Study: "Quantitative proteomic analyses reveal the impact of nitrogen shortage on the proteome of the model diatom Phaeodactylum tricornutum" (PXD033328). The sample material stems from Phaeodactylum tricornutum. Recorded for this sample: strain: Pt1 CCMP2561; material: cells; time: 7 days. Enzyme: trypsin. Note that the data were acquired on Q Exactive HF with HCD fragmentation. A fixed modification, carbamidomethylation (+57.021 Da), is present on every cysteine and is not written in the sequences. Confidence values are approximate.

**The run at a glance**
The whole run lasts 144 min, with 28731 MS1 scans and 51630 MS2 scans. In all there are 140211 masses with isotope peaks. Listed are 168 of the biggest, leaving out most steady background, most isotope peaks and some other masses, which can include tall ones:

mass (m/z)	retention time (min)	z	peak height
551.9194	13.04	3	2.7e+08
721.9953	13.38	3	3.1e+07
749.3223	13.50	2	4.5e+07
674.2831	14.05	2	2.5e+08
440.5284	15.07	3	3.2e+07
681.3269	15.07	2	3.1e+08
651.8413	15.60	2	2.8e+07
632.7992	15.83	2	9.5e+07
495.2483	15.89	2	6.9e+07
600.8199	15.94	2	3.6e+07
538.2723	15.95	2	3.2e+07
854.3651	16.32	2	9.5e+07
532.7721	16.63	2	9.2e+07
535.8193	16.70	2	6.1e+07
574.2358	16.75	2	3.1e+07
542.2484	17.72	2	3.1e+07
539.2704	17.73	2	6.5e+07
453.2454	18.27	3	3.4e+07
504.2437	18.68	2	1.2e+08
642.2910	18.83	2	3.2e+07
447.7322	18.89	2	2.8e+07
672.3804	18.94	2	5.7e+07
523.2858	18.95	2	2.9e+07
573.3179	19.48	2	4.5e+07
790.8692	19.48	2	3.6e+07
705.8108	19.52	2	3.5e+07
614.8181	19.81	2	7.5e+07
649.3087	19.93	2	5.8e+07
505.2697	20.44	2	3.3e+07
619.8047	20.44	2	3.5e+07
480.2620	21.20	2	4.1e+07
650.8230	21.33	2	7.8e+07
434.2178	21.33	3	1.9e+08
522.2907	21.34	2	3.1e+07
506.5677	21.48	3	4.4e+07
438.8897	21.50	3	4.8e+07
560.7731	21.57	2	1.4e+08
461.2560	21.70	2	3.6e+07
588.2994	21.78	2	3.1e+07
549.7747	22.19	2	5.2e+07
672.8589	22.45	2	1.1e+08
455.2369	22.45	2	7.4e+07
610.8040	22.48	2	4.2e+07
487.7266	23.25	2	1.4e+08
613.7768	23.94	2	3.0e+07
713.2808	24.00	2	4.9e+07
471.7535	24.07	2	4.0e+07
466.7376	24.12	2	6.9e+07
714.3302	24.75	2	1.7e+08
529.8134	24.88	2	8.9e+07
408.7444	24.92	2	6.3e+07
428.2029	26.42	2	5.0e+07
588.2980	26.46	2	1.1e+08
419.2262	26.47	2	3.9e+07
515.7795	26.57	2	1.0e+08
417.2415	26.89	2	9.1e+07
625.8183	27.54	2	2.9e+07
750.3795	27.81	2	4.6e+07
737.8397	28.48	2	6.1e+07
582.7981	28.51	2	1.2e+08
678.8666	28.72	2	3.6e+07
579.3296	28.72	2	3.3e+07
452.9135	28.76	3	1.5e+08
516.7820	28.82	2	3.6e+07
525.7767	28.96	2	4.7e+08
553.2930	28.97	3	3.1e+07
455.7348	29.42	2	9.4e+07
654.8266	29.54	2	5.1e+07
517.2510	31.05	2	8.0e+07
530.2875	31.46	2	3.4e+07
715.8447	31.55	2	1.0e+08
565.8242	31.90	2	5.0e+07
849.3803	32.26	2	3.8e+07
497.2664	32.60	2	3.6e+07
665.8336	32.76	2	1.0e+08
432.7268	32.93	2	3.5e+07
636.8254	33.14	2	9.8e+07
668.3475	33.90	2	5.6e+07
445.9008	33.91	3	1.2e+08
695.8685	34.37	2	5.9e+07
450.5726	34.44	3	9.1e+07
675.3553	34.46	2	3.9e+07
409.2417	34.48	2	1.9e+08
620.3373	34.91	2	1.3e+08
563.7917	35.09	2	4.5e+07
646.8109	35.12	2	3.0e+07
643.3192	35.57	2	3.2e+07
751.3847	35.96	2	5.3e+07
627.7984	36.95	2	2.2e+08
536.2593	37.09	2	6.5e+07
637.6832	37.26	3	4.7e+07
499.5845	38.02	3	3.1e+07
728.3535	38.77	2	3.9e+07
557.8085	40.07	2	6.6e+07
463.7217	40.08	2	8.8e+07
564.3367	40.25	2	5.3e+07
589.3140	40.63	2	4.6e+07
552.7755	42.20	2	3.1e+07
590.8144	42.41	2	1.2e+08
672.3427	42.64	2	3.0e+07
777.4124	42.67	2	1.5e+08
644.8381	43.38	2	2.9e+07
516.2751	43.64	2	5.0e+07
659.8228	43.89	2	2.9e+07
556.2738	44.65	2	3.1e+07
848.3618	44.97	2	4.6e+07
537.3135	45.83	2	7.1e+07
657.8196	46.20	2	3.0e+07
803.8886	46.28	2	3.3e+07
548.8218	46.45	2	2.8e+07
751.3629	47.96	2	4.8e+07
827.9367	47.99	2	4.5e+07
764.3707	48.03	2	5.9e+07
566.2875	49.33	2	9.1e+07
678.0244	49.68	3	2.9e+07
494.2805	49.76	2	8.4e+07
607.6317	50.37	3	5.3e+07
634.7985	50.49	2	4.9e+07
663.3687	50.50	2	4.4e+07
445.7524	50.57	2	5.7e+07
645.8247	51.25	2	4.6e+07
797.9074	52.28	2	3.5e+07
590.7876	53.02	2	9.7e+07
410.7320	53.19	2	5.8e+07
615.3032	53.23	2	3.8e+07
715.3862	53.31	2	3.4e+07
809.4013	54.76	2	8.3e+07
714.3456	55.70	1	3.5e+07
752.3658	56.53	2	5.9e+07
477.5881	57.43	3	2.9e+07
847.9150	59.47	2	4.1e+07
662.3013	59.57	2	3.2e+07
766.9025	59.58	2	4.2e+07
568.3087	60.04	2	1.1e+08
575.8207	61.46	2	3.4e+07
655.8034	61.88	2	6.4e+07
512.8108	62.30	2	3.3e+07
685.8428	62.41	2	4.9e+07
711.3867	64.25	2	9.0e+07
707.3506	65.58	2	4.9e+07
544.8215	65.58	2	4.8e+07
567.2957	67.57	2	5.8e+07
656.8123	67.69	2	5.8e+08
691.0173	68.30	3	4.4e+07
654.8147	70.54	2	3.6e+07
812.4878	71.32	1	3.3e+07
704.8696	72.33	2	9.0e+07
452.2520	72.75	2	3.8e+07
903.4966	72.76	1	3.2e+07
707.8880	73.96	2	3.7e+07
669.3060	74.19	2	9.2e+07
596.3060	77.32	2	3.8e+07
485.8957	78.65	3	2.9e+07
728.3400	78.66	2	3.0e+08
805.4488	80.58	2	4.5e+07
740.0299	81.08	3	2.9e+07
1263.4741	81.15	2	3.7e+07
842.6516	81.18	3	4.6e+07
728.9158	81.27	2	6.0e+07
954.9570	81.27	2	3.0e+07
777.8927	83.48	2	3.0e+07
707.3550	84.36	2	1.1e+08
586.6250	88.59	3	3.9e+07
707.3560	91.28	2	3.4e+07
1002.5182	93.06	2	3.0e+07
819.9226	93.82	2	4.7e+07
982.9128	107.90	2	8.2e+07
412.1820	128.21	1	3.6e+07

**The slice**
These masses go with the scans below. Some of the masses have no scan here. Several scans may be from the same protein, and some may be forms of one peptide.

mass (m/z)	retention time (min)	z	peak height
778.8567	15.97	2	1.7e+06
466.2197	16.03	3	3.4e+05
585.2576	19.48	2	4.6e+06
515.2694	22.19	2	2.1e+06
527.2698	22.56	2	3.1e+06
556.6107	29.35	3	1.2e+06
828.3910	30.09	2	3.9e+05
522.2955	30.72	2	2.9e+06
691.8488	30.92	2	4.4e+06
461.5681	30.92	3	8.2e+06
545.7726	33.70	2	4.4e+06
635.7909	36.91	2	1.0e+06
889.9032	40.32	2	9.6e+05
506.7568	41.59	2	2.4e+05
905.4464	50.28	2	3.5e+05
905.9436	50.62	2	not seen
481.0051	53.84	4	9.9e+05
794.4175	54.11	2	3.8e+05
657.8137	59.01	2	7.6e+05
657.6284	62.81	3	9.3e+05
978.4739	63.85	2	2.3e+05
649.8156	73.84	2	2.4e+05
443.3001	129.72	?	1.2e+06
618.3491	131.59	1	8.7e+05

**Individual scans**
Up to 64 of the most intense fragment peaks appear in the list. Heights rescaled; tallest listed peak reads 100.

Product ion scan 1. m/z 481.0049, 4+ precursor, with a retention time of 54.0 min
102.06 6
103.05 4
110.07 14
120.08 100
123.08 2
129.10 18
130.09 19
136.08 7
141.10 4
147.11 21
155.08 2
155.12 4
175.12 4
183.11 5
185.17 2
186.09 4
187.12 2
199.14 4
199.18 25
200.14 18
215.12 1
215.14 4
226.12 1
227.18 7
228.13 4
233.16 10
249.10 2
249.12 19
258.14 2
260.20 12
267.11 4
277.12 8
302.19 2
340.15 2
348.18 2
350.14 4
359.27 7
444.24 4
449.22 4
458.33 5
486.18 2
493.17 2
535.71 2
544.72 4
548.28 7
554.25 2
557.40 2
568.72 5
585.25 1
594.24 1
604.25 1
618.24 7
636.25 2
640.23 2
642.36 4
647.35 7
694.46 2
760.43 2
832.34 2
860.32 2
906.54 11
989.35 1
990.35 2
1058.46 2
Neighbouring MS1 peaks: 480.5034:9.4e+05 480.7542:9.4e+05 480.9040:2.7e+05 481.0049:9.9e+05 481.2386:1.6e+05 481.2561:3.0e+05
Labelled peaks: 102.06 is E immonium, 110.07 is H immonium, 120.08 is F immonium, 129.10 is y1-H2O+, 130.09 is y1-NH3+, 147.11 is y1+, 199.14 is int. VV, 199.18 is a2+, 227.18 is b2+, 249.10 is int. EH-H2O, 249.12 is int. FE-CO, 260.20 is y2+, 267.11 is int. EH, 277.12 is int. FE, 350.14 is int. HPD, 359.27 is y3+, 449.22 is int. PDHV, 458.33 is y4+, 548.28 is int. PDHVV, 557.40 is y5+, 647.35 is int. PDHVVV, 694.46 is y6+, 906.54 is y8+
Candidate: ILFEEDEHPDHVVVIK with an M+2 precursor - 0.99

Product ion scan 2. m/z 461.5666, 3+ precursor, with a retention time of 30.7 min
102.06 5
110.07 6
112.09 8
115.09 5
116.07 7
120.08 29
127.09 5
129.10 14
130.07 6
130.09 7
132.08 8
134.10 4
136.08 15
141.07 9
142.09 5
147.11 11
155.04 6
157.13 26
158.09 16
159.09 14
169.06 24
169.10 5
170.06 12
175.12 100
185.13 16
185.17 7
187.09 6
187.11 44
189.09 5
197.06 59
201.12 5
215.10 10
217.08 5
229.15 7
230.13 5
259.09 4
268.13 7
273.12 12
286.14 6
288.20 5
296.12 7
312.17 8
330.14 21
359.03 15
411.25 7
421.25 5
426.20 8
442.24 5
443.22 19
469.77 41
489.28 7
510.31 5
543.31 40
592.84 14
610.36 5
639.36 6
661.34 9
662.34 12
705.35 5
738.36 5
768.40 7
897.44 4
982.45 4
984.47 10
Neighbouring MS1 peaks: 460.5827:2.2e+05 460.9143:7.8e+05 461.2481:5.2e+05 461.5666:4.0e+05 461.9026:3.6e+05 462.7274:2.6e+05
Labelled peaks: 102.06 is E immonium, 110.07 is H immonium, 112.09 is R-NH3 immonium, 158.09 is y1-NH3+, 175.12 is y1+, 187.11 is a2+, 215.10 is b2+, 268.13 is b3-H2O+, 286.14 is b3+, 411.25 is y3+, 510.31 is y4+, 639.36 is y5+, 768.40 is y6+, 897.44 is y7+, 984.47 is y8+
Candidate: DVALSEEEVVHR - 0.99

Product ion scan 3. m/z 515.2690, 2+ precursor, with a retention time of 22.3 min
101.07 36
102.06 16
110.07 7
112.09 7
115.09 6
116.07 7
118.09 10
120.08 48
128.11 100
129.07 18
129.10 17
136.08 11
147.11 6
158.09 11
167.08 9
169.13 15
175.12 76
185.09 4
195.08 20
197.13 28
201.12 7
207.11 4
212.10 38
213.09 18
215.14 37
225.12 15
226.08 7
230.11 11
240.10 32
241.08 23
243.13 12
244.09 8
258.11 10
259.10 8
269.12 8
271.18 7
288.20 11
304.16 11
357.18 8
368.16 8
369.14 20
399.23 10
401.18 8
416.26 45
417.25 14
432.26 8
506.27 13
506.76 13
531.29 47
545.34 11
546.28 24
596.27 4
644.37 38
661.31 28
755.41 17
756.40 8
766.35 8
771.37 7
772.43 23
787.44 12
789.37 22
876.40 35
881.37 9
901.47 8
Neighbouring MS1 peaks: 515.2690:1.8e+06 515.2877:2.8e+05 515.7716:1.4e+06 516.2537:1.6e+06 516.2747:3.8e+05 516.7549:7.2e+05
Labelled peaks: 101.07 is a1+, 102.06 is E immonium, 112.09 is R-NH3 immonium, 158.09 is y1-NH3+, 175.12 is y1+, 230.11 is a2+, 240.10 is b2-H2O+, 241.08 is b2-NH3+, 258.11 is b2+, 271.18 is y2-NH3+, 288.20 is y2+, 357.18 is int. QLD, 368.16 is b3-H2O+, 369.14 is b3-NH3+, 399.23 is y3-NH3+, 416.26 is y3+, 506.27 is precursor-H2O++, 506.76 is precursor-NH3++, 531.29 is y4+, 596.27 is b5-H2O+, 644.37 is y5+, 755.41 is y6-NH3+, 772.43 is y6+, 901.47 is y7+
Candidate: QEQLDQLR - 0.99

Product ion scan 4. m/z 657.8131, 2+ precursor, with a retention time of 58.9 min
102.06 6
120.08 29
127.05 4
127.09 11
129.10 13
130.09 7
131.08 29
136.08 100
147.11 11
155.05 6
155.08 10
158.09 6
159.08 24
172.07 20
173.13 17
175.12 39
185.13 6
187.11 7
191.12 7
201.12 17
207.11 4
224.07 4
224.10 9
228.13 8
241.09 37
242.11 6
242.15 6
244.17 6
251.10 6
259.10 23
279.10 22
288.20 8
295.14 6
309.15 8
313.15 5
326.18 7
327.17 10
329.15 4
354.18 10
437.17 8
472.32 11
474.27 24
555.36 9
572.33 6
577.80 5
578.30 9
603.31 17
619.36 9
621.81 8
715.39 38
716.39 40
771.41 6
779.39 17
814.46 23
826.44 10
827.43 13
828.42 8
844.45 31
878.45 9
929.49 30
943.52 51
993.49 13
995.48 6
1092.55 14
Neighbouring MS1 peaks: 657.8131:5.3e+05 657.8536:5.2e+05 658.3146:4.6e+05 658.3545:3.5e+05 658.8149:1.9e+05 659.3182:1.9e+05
Labelled peaks: 131.08 is a2+, 136.08 is Y immonium, 158.09 is y1-NH3+, 159.08 is b2+, 175.12 is y1+, 288.20 is y2+, 437.17 is b4+, 472.32 is y4+, 555.36 is y5-CH4SO+, 619.36 is y5+, 715.39 is y6-CH4SO+, 779.39 is y6+, 814.46 is y7-CH4SO+, 878.45 is y7+, 929.49 is y8-CH4SO+, 993.49 is y8+, 1092.55 is y9-CH4SO+
Candidate: SAYDVCM(+15.99)ALLR - 0.99

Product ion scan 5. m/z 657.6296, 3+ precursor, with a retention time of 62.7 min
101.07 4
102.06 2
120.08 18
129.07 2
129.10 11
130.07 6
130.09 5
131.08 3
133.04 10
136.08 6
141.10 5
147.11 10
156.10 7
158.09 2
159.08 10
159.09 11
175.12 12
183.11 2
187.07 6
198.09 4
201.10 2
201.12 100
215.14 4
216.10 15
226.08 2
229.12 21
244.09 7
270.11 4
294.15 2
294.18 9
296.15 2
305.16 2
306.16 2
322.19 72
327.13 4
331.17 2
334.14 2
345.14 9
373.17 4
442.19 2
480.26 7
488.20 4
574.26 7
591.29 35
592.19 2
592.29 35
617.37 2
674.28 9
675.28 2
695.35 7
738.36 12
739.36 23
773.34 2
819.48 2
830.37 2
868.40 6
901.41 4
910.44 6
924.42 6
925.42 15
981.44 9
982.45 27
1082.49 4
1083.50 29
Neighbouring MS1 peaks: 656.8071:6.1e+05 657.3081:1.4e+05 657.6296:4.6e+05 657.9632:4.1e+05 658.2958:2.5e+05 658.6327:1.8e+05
Labelled peaks: 101.07 is Q immonium, 102.06 is E immonium, 120.08 is F immonium, 129.10 is y1-H2O+, 130.09 is y1-NH3+, 133.04 is C(cam) immonium, 147.11 is y1+, 159.09 is W immonium, 294.18 is y2+, 296.15 is y4-NH3++, 373.17 is b3+, 480.26 is y3+, 488.20 is b4+, 591.29 is y4-NH3+, 674.28 is b5+, 695.35 is y5+, 773.34 is b6+, 830.37 is b7+, 901.41 is b8+, 910.44 is y7+
Candidate: KEDDWVGACSQSQWFK - 0.99

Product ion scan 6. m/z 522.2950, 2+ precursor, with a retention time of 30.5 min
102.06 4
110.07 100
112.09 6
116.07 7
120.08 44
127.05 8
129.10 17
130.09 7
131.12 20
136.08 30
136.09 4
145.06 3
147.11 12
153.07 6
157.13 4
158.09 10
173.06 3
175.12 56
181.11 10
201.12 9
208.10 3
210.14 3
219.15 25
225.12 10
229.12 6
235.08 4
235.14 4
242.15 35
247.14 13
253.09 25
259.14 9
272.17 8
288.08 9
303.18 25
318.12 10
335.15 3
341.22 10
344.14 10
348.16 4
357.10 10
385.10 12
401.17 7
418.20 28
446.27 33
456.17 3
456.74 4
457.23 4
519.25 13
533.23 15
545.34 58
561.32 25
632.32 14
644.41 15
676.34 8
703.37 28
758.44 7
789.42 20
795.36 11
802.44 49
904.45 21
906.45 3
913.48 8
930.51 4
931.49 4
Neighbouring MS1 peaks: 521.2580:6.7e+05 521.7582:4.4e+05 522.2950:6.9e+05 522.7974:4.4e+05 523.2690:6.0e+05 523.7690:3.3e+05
Labelled peaks: 112.09 is R-NH3 immonium, 158.09 is y1-NH3+, 175.12 is y1+, 225.12 is b2-NH3+, 242.15 is b2+, 341.22 is b3+, 401.17 is y4-NH3+, 418.20 is y4+, 456.74 is y9-H2O++, 519.25 is y5+, 703.37 is y7+, 802.44 is y8+, 913.48 is y9-NH3+, 930.51 is y9+
Candidate: IQVALTAGDR - 0.99
Likely co-fragmented peptide: HDLDLICR [z=2] - 253.09 is b2+, 335.15 is y2+, 561.32 is y4+, 676.34 is y5+, 789.42 is y6+, 904.45 is y7+

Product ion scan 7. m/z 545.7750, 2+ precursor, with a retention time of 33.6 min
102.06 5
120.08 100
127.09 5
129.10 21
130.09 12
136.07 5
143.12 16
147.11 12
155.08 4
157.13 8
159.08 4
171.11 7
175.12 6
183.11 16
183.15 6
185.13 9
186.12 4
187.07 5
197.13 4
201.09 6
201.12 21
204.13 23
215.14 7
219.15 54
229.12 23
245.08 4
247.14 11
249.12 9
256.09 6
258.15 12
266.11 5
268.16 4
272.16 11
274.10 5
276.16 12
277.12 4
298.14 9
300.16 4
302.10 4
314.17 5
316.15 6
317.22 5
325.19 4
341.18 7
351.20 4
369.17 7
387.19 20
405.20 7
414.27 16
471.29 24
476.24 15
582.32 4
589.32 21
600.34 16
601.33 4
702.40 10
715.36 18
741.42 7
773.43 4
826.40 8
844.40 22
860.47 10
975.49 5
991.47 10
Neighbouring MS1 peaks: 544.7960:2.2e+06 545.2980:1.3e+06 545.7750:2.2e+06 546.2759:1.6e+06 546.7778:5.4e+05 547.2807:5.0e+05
Labelled peaks: 102.06 is E immonium, 120.08 is F immonium, 127.09 is int. GP-CO, 129.10 is y1-H2O+, 130.09 is y1-NH3+, 143.12 is int. LG-CO, 147.11 is y1+, 155.08 is int. GP, 159.08 is int. EG-CO, 171.11 is int. LG, 186.12 is y2-H2O+, 187.07 is int. EG, 204.13 is y2+, 219.15 is a2+, 245.08 is int. ED, 247.14 is b2+, 249.12 is int. FE-CO, 268.16 is int. GPL, 277.12 is int. FE, 302.10 is int. DEG, 317.22 is y3+, 325.19 is int. GPLG, 414.27 is y4+, 471.29 is y5+, 582.32 is y6-H2O+, 600.34 is y6+, 715.36 is y7+, 826.40 is y8-H2O+, 844.40 is y8+, 991.47 is y9+
Candidate: VFEDEGPLGK - 0.99
Likely co-fragmented peptide: LDSAILAEEK [z=2] - 229.12 is b2+, 276.16 is y2+, 316.15 is b3+, 387.19 is b4+, 405.20 is y3+, 476.24 is y4+, 589.32 is y5+, 702.40 is y6+, 773.43 is y7+, 860.47 is y8+, 975.49 is y9+

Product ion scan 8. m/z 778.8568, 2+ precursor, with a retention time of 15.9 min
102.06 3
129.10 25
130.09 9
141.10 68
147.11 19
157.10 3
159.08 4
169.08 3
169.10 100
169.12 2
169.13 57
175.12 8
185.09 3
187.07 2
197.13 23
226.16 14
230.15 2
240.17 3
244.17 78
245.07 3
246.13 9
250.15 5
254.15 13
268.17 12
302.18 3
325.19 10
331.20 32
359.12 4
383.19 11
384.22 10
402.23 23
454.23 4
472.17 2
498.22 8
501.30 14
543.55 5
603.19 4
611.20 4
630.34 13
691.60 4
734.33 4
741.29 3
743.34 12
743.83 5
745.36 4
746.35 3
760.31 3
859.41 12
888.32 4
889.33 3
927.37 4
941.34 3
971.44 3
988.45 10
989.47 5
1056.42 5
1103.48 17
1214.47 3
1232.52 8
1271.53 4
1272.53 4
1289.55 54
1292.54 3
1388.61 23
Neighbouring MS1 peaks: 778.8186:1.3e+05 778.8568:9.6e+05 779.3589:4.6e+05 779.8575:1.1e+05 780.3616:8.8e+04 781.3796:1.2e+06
Labelled peaks: 102.06 is E immonium, 129.10 is y1-H2O+, 130.09 is y1-NH3+, 141.10 is a2+, 147.11 is y1+, 157.10 is int. VG, 159.08 is int. AS, 169.10 is b2+, 169.13 is int. PV-CO, 185.09 is int. SP, 187.07 is int. GE, 197.13 is int. PV, 226.16 is y2-H2O+, 240.17 is a3+, 244.17 is y2+, 245.07 is int. ED, 250.15 is b3-H2O+, 254.15 is int. PVG, 268.17 is b3+, 325.19 is b4+, 331.20 is y3+, 359.12 is int. DEN, 383.19 is int. PVGE, 384.22 is y4-H2O+, 402.23 is y4+, 454.23 is b5+, 498.22 is int. PVGED, 501.30 is y5+, 630.34 is y6+, 734.33 is y14-H2O++, 743.34 is y14++, 745.36 is y7+, 859.41 is y8+, 927.37 is b9+, 971.44 is y9-NH3+, 988.45 is y9+, 1056.42 is b10+, 1103.48 is y10+, 1232.52 is y11+, 1271.53 is y12-H2O+, 1272.53 is y12-NH3+, 1289.55 is y12+, 1388.61 is y13+
Candidate: APVGEDENDEVASPK - 0.99

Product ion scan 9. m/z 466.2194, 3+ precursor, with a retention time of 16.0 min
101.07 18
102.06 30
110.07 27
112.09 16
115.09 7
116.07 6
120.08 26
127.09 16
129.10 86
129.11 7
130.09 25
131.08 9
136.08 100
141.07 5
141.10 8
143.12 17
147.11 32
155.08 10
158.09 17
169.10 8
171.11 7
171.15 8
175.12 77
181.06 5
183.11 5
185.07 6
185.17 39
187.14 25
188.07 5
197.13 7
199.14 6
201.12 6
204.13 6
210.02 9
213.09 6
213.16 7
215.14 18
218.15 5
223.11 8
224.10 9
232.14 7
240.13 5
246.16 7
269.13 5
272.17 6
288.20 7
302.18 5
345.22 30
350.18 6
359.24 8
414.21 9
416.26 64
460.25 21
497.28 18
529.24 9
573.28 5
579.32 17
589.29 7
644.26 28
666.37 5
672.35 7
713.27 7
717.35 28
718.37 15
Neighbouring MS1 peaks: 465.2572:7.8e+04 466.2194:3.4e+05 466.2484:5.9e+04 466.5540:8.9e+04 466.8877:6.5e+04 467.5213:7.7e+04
Labelled peaks: 112.09 is R-NH3 immonium, 129.11 is R immonium, 136.08 is Y immonium, 158.09 is y1-NH3+, 175.12 is y1+, 246.16 is y2+, 359.24 is y3+, 414.21 is b4+, 416.26 is y4+, 529.24 is b5+, 579.32 is y5+, 644.26 is b6+
Candidate: ARADDDSSYGLAR - 0.99

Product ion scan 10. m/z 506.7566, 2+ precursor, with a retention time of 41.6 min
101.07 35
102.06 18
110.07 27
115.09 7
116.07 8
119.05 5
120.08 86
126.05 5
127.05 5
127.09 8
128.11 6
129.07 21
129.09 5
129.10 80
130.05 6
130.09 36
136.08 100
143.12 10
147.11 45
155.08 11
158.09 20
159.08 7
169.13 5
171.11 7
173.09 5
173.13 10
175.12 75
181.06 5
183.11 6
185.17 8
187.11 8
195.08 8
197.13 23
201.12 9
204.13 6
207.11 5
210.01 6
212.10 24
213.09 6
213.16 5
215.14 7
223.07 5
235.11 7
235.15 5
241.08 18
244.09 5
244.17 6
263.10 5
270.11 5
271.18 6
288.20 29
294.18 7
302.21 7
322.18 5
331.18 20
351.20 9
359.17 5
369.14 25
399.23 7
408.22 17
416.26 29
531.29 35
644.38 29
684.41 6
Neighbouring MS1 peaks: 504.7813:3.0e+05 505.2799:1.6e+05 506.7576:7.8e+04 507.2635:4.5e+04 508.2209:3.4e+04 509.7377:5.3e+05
Against scan 3, this peptide measures about 17.02 Da lighter. The peaks in common include scan 3's y1+, y2+, y3+, y4+ and y5+. Moved by the same mass: that scan's b2+ to 241.08.
Labelled peaks: 101.07 is Q immonium, 102.06 is E immonium, 158.09 is y1-NH3+, 175.12 is y1+, 213.09 is a2+, 223.07 is b2-H2O+, 241.08 is b2+, 271.18 is y2-NH3+, 288.20 is y2+, 369.14 is b3+, 399.23 is y3-NH3+, 416.26 is y3+, 531.29 is y4+, 644.38 is y5+
Candidate: (-17.03)-QEQLDQLR - 0.99

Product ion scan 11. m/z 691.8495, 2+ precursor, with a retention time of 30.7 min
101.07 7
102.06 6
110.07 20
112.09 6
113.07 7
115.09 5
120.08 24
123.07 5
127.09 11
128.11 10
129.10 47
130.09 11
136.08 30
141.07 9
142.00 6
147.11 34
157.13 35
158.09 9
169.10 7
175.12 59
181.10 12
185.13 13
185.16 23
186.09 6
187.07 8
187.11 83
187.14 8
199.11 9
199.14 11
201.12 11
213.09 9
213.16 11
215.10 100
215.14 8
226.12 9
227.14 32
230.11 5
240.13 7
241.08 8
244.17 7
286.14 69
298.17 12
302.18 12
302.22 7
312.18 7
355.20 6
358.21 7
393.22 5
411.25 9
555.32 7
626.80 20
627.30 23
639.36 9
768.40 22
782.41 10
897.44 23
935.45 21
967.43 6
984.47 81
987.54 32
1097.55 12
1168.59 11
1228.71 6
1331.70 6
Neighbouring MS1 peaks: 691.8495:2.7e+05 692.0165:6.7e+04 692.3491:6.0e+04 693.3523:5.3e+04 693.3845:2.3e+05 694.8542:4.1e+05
Same neutral mass as scan 2, at another charge and at about the same time. The peaks in common include scan 2's b2+, b3+, y1+, y3+, y5+, y6+, y7+ and y8+.
Labelled peaks: 102.06 is E immonium, 110.07 is H immonium, 112.09 is R-NH3 immonium, 157.13 is int. AL-CO, 158.09 is y1-NH3+, 175.12 is y1+, 185.13 is int. AL, 187.11 is a2+, 199.14 is int. VV, 201.12 is int. LS, 215.10 is b2+, 286.14 is b3+, 312.18 is y2+, 411.25 is y3+, 639.36 is y5+, 768.40 is y6+, 897.44 is y7+, 984.47 is y8+, 1097.55 is y9+, 1168.59 is y10+
Candidate: DVALSEEEVVHR - 0.99

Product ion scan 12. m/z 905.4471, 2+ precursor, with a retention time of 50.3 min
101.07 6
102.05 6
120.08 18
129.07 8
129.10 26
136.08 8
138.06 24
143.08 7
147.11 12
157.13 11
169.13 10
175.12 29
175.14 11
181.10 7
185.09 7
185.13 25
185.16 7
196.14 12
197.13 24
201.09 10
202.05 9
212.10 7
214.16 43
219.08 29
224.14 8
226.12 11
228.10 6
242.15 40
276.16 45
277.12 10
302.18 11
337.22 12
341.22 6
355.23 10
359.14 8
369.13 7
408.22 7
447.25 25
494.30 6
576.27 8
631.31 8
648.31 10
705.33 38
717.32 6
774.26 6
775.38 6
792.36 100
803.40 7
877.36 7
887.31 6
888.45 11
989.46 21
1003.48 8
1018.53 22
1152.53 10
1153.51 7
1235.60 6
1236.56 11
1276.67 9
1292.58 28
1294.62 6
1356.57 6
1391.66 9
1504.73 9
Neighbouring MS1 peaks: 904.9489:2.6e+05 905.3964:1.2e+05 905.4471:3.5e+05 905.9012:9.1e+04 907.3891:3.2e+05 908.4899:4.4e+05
Labelled peaks: 101.07 is a1+, 102.05 is E immonium, 136.08 is Y immonium, 175.12 is y1+, 214.16 is a2+, 224.14 is b2-H2O+, 242.15 is b2+, 276.16 is y2+, 337.22 is b3-H2O+, 355.23 is b3+, 576.27 is y5+, 803.40 is y7+, 989.46 is y9+, 1152.53 is y10+, 1292.58 is y12-CH4SO+, 1356.57 is y12+, 1391.66 is y13-CH4SO+, 1504.73 is y14-CH4SO+
Candidate: QILVGM(+15.99)YGEQVANDTR - 0.99

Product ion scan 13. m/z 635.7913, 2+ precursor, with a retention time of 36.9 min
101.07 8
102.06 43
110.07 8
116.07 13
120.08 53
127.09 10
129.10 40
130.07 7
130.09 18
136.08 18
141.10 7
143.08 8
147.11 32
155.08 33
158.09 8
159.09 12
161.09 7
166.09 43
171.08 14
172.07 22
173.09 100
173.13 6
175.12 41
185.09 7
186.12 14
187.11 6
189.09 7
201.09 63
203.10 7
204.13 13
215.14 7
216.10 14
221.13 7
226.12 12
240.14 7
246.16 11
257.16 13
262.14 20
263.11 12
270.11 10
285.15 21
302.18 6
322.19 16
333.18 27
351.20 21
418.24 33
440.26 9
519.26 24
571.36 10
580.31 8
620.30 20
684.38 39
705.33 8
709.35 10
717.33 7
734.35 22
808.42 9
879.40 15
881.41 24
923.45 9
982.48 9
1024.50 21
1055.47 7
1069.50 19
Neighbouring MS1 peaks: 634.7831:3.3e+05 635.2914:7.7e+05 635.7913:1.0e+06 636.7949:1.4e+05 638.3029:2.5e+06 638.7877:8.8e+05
Labelled peaks: 102.06 is E immonium, 120.08 is F immonium, 129.10 is y1-H2O+, 130.09 is y1-NH3+, 147.11 is y1+, 159.09 is W immonium, 173.09 is a2+, 201.09 is b2+, 262.14 is y2+, 270.11 is b3-H2O+, 333.18 is y3+, 519.26 is y4+, 620.30 is y5+, 717.33 is y6-NH3+, 734.35 is y6+, 881.41 is y7+, 982.48 is y8+, 1069.50 is y9+
Candidate: AESTFNTWADK with an M+1 precursor - 0.99

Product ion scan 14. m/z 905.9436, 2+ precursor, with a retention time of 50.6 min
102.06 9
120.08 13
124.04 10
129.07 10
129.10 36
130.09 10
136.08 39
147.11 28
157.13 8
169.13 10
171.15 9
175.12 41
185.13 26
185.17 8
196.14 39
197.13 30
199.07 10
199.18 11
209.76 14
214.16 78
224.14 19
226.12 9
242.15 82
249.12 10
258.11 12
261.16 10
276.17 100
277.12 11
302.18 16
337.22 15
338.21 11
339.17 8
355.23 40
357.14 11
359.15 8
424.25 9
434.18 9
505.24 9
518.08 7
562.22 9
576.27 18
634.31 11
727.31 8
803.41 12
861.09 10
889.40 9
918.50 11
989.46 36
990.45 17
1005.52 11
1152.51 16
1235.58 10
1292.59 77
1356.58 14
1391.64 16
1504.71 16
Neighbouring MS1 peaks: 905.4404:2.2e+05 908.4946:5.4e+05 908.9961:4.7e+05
Labelled peaks: 102.06 is E immonium, 136.08 is Y immonium, 175.12 is y1+, 214.16 is a2+, 224.14 is b2-H2O+, 242.15 is b2+, 258.11 is int. EQ, 276.17 is y2+, 337.22 is b3-H2O+, 338.21 is b3-NH3+, 355.23 is b3+, 505.24 is y4+, 576.27 is y5+, 803.41 is y7+, 989.46 is y9+, 990.45 is b9-NH3+, 1292.59 is y12-CH4SO+, 1356.58 is y12+
Candidate: QILVGM(+15.99)YGEQVANDTR with an M+1 precursor - 0.99

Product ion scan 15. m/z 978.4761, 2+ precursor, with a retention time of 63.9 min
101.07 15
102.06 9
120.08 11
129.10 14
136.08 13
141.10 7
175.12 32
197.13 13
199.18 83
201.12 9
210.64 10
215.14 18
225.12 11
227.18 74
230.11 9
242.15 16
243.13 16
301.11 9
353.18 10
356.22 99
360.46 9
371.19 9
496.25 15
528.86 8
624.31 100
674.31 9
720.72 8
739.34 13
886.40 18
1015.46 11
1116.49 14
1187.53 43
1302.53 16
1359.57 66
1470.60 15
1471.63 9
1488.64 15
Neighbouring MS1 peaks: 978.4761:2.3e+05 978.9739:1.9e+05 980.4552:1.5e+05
Labelled peaks: 101.07 is Q immonium, 102.06 is E immonium, 120.08 is F immonium, 136.08 is Y immonium, 175.12 is y1+, 199.18 is a2+, 215.14 is int. IE-CO, 225.12 is int. IE-H2O, 227.18 is b2+, 242.15 is int. IQ, 243.13 is int. IE, 301.11 is int. QGD, 353.18 is int. EIQ-H2O, 356.22 is b3+, 371.19 is int. EIQ, 496.25 is y4+, 624.31 is y6+, 739.34 is y7+, 886.40 is y8+, 1015.46 is y9+, 1116.49 is y10+, 1187.53 is y11+, 1359.57 is y13+, 1470.60 is y14-NH3+
Candidate: IIEIQGDATEFDGAGYTR - 0.99

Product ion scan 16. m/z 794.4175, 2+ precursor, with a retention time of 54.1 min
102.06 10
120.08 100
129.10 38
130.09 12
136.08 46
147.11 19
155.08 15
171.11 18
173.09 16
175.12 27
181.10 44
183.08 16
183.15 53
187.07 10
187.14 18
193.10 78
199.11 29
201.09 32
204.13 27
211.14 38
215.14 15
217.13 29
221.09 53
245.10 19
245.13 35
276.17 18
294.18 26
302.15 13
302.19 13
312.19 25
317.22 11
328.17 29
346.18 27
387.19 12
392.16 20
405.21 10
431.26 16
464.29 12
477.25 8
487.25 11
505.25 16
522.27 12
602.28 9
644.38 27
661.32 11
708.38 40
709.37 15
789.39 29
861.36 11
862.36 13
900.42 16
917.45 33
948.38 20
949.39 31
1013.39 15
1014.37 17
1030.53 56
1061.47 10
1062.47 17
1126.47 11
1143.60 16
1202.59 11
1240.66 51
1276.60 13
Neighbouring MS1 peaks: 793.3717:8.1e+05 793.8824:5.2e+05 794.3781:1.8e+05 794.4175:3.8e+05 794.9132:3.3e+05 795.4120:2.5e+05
Labelled peaks: 102.06 is a1+, 120.08 is F immonium, 173.09 is a2+, 175.12 is y1+, 183.08 is b2-H2O+, 201.09 is b2+, 276.17 is y2+, 405.21 is y3+, 661.32 is y5+, 789.39 is y6+, 900.42 is y7-NH3+, 917.45 is y7+, 1030.53 is y8+, 1143.60 is y9+, 1240.66 is y10+
Candidate: EAFPILQQQQETR - 0.90

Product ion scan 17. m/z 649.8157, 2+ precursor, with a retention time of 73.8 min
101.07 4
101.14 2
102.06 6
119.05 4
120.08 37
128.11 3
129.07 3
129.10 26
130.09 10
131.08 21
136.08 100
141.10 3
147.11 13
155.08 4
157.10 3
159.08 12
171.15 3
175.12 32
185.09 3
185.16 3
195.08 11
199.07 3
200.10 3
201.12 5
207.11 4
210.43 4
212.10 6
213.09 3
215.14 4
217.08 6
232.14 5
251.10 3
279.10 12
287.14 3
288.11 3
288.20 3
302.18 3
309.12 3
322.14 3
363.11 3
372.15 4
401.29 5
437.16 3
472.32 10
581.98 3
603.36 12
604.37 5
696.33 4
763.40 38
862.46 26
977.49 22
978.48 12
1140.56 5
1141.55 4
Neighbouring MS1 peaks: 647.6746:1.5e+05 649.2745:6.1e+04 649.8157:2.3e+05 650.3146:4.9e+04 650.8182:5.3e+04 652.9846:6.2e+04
Relative to scan 4, this peptide measures about 15.99 Da lighter. The peaks in common include scan 4's b2+, b4+, y1+, y2+ and y4+. Shifted by that mass: scan 4's y5+ to 603.36, y6+ to 763.40, y7+ to 862.46, y8+ to 977.49.
Labelled peaks: 131.08 is a2+, 136.08 is Y immonium, 159.08 is b2+, 175.12 is y1+, 251.10 is int. YD-CO, 279.10 is int. YD, 288.20 is y2+, 322.14 is b3+, 363.11 is int. CMA, 401.29 is y3+, 437.16 is b4+, 472.32 is y4+, 603.36 is y5+, 763.40 is y6+, 862.46 is y7+, 977.49 is y8+, 1140.56 is y9+
Candidate: SAYDVCMALLR - 0.99

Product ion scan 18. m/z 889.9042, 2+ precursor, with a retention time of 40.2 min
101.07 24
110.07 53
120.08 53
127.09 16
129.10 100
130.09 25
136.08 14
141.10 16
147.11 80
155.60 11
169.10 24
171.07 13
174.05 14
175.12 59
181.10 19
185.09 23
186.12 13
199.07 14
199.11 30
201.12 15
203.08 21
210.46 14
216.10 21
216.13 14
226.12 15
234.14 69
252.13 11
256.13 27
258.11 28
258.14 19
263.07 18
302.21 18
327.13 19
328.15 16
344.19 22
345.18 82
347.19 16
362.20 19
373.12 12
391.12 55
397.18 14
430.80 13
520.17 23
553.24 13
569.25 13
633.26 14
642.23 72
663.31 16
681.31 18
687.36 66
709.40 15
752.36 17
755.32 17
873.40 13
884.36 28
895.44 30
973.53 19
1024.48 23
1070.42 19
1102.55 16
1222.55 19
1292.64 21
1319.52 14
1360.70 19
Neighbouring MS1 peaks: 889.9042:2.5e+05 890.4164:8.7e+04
Labelled peaks: 101.07 is Q immonium, 110.07 is H immonium, 120.08 is F immonium, 129.10 is y1-H2O+, 130.09 is y1-NH3+, 147.11 is y1+, 199.07 is b2-H2O+, 216.13 is y2-H2O+, 234.14 is y2+, 344.19 is y3-H2O+, 345.18 is y3-NH3+, 362.20 is y3+, 642.23 is b5+, 709.40 is y6+, 755.32 is b6+, 884.36 is b7+, 895.44 is y8+, 1024.48 is y9+, 1070.42 is b9+
Candidate: (+42.01)-SSCQHLEGEFTVQSK - 0.99

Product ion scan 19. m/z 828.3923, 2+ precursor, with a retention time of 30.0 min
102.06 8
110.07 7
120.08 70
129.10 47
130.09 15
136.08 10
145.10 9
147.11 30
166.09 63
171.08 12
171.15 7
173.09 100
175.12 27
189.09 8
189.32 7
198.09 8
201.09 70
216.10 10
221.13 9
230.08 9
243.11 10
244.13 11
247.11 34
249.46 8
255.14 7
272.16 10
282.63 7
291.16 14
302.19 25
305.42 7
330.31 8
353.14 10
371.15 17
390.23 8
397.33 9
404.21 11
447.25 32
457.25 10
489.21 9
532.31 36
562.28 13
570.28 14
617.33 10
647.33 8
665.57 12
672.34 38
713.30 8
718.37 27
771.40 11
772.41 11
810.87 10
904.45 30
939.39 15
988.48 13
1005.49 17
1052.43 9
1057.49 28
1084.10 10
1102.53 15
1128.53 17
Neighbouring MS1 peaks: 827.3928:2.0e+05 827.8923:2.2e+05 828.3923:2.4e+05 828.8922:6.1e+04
Labelled peaks: 102.06 is E immonium, 120.08 is F immonium, 129.10 is y1-H2O+, 130.09 is y1-NH3+, 147.11 is y1+, 171.08 is int. ST-H2O, 173.09 is a2+, 189.09 is int. ST, 198.09 is int. NT-H2O, 201.09 is b2+, 216.10 is int. NT, 244.13 is int. DK, 371.15 is b4-H2O+, 404.21 is y4+, 532.31 is y5+, 647.33 is y6+, 718.37 is y7+, 904.45 is y8+, 988.48 is y9-NH3+, 1005.49 is y9+, 1102.53 is y10-NH3+
Candidate: AESTFNTWADKEGAK with an M+1 precursor - 0.99

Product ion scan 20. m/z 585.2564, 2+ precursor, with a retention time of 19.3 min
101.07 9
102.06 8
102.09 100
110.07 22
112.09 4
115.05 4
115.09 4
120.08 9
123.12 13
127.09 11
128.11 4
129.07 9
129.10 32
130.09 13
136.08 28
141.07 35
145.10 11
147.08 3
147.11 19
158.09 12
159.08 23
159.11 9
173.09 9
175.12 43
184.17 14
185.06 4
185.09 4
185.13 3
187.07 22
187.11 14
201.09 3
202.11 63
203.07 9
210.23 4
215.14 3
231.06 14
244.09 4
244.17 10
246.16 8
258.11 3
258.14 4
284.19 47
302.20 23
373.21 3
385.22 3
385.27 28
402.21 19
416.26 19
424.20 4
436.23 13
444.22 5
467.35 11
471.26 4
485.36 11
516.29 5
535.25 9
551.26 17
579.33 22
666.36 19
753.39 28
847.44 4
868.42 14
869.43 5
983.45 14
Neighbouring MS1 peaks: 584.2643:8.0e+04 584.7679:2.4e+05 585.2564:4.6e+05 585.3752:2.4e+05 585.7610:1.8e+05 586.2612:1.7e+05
Relative to scan 9, the neutral mass is about 227.14 Da lighter. The peaks in common include scan 9's y1+, y2+, y4+ and y5+. Moved by the same mass: scan 9's b4+ to 187.07 (b2+ here).
Labelled peaks: 112.09 is R-NH3 immonium, 136.08 is Y immonium, 158.09 is y1-NH3+, 159.08 is a2+, 175.12 is y1+, 187.07 is b2+, 246.16 is y2+, 416.26 is y4+, 579.33 is y5+, 666.36 is y6+, 753.39 is y7+, 868.42 is y8+, 983.45 is y9+
Candidate: ADDDSSYGLAR - 0.99

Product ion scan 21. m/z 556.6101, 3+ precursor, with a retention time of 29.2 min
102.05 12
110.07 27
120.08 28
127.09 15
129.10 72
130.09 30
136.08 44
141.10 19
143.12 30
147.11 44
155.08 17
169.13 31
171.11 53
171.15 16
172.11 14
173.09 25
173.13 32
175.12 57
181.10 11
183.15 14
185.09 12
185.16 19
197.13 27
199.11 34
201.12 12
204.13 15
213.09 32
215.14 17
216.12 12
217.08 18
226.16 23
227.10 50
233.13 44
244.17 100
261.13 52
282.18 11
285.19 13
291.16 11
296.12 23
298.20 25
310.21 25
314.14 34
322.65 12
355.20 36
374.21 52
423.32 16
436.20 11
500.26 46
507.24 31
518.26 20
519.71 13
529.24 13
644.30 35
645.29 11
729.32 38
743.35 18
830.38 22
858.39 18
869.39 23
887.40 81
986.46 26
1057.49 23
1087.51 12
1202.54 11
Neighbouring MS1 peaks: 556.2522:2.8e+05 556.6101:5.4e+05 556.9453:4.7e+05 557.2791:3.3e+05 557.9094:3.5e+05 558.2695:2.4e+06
Labelled peaks: 102.05 is E immonium, 110.07 is H immonium, 143.12 is a2+, 171.11 is b2+, 175.12 is y1+, 244.17 is a3+, 314.14 is y5-NH3++, 322.65 is y5++, 436.20 is y3+, 507.24 is y4+, 529.24 is y9++, 644.30 is y5+, 743.35 is y6+, 858.39 is y7+, 986.46 is y8+, 1057.49 is y9+
Candidate: VATPEIAQDVHATCR - 0.99

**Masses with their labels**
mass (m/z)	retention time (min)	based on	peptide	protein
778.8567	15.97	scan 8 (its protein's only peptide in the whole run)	APVGEDENDEVASPK	Uncharacterized protein (A0A8J9X340) (rests on one peptide)
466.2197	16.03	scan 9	ARADDDSSYGLAR	Uncharacterized protein (B7FQ47)
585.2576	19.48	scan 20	ADDDSSYGLAR	Uncharacterized protein (B7FQ47)
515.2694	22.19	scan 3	QEQLDQLR	inositol-3-phosphate synthase (B7FWI9)
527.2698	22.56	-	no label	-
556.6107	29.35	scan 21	VATPEIAQDVHATCR	Triosephosphate isomerase (B7FSQ0)
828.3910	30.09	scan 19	AESTFNTWADKEGAK with an M+1 precursor	Uncharacterized protein (B7FQ47)
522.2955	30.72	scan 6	IQVALTAGDR	Uncharacterized protein (B7FQ47)
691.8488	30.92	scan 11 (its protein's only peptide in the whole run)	DVALSEEEVVHR	Small ribosomal subunit protein uS10 domain-containing protein (B7GED8) (rests on one peptide)
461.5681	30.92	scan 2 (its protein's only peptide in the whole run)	DVALSEEEVVHR	Small ribosomal subunit protein uS10 domain-containing protein (B7GED8) (rests on one peptide)
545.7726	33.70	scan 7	VFEDEGPLGK	Uncharacterized protein (B7FQ47)
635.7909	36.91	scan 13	AESTFNTWADK with an M+1 precursor	Uncharacterized protein (B7FQ47)
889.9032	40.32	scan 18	(+42.01)-SSCQHLEGEFTVQSK	inositol-3-phosphate synthase (B7FWI9)
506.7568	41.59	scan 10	(-17.03)-QEQLDQLR	inositol-3-phosphate synthase (B7FWI9)
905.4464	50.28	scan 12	QILVGM(+15.99)YGEQVANDTR	Triosephosphate isomerase (B7FSQ0)
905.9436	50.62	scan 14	QILVGM(+15.99)YGEQVANDTR with an M+1 precursor	Triosephosphate isomerase (B7FSQ0)
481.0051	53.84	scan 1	ILFEEDEHPDHVVVIK with an M+2 precursor	inositol-3-phosphate synthase (B7FWI9)
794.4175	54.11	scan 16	EAFPILQQQQETR	Rab5a
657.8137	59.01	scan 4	SAYDVCM(+15.99)ALLR	Uncharacterized protein (B7FQ47)
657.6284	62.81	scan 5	KEDDWVGACSQSQWFK	Uncharacterized protein (B7FQ47)
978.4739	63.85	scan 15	IIEIQGDATEFDGAGYTR	Uncharacterized protein (B7FQ47)
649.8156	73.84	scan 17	SAYDVCMALLR	Uncharacterized protein (B7FQ47)
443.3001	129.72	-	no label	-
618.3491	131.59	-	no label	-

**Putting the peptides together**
- Scans 1, 3, 10 and 18: 3 peptides of inositol-3-phosphate synthase (PHATRDRAFT_45120, B7FWI9). These scans cover residues 2-16, 201-208 and 370-385 of its 530 residues.
- Scans 4, 5, 6, 7, 9, 13, 15, 17, 19 and 20: 9 peptides of Uncharacterized protein (PHATRDRAFT_32071, B7FQ47). These scans cover residues 105-114, 121-130, 143-182, 189-203 and 229-246 of its 299 residues.
- Scans 12, 14 and 21: 2 peptides of Triosephosphate isomerase (PHATRDRAFT_18228, B7FSQ0). These scans cover residues 217-247 of its 298 residues.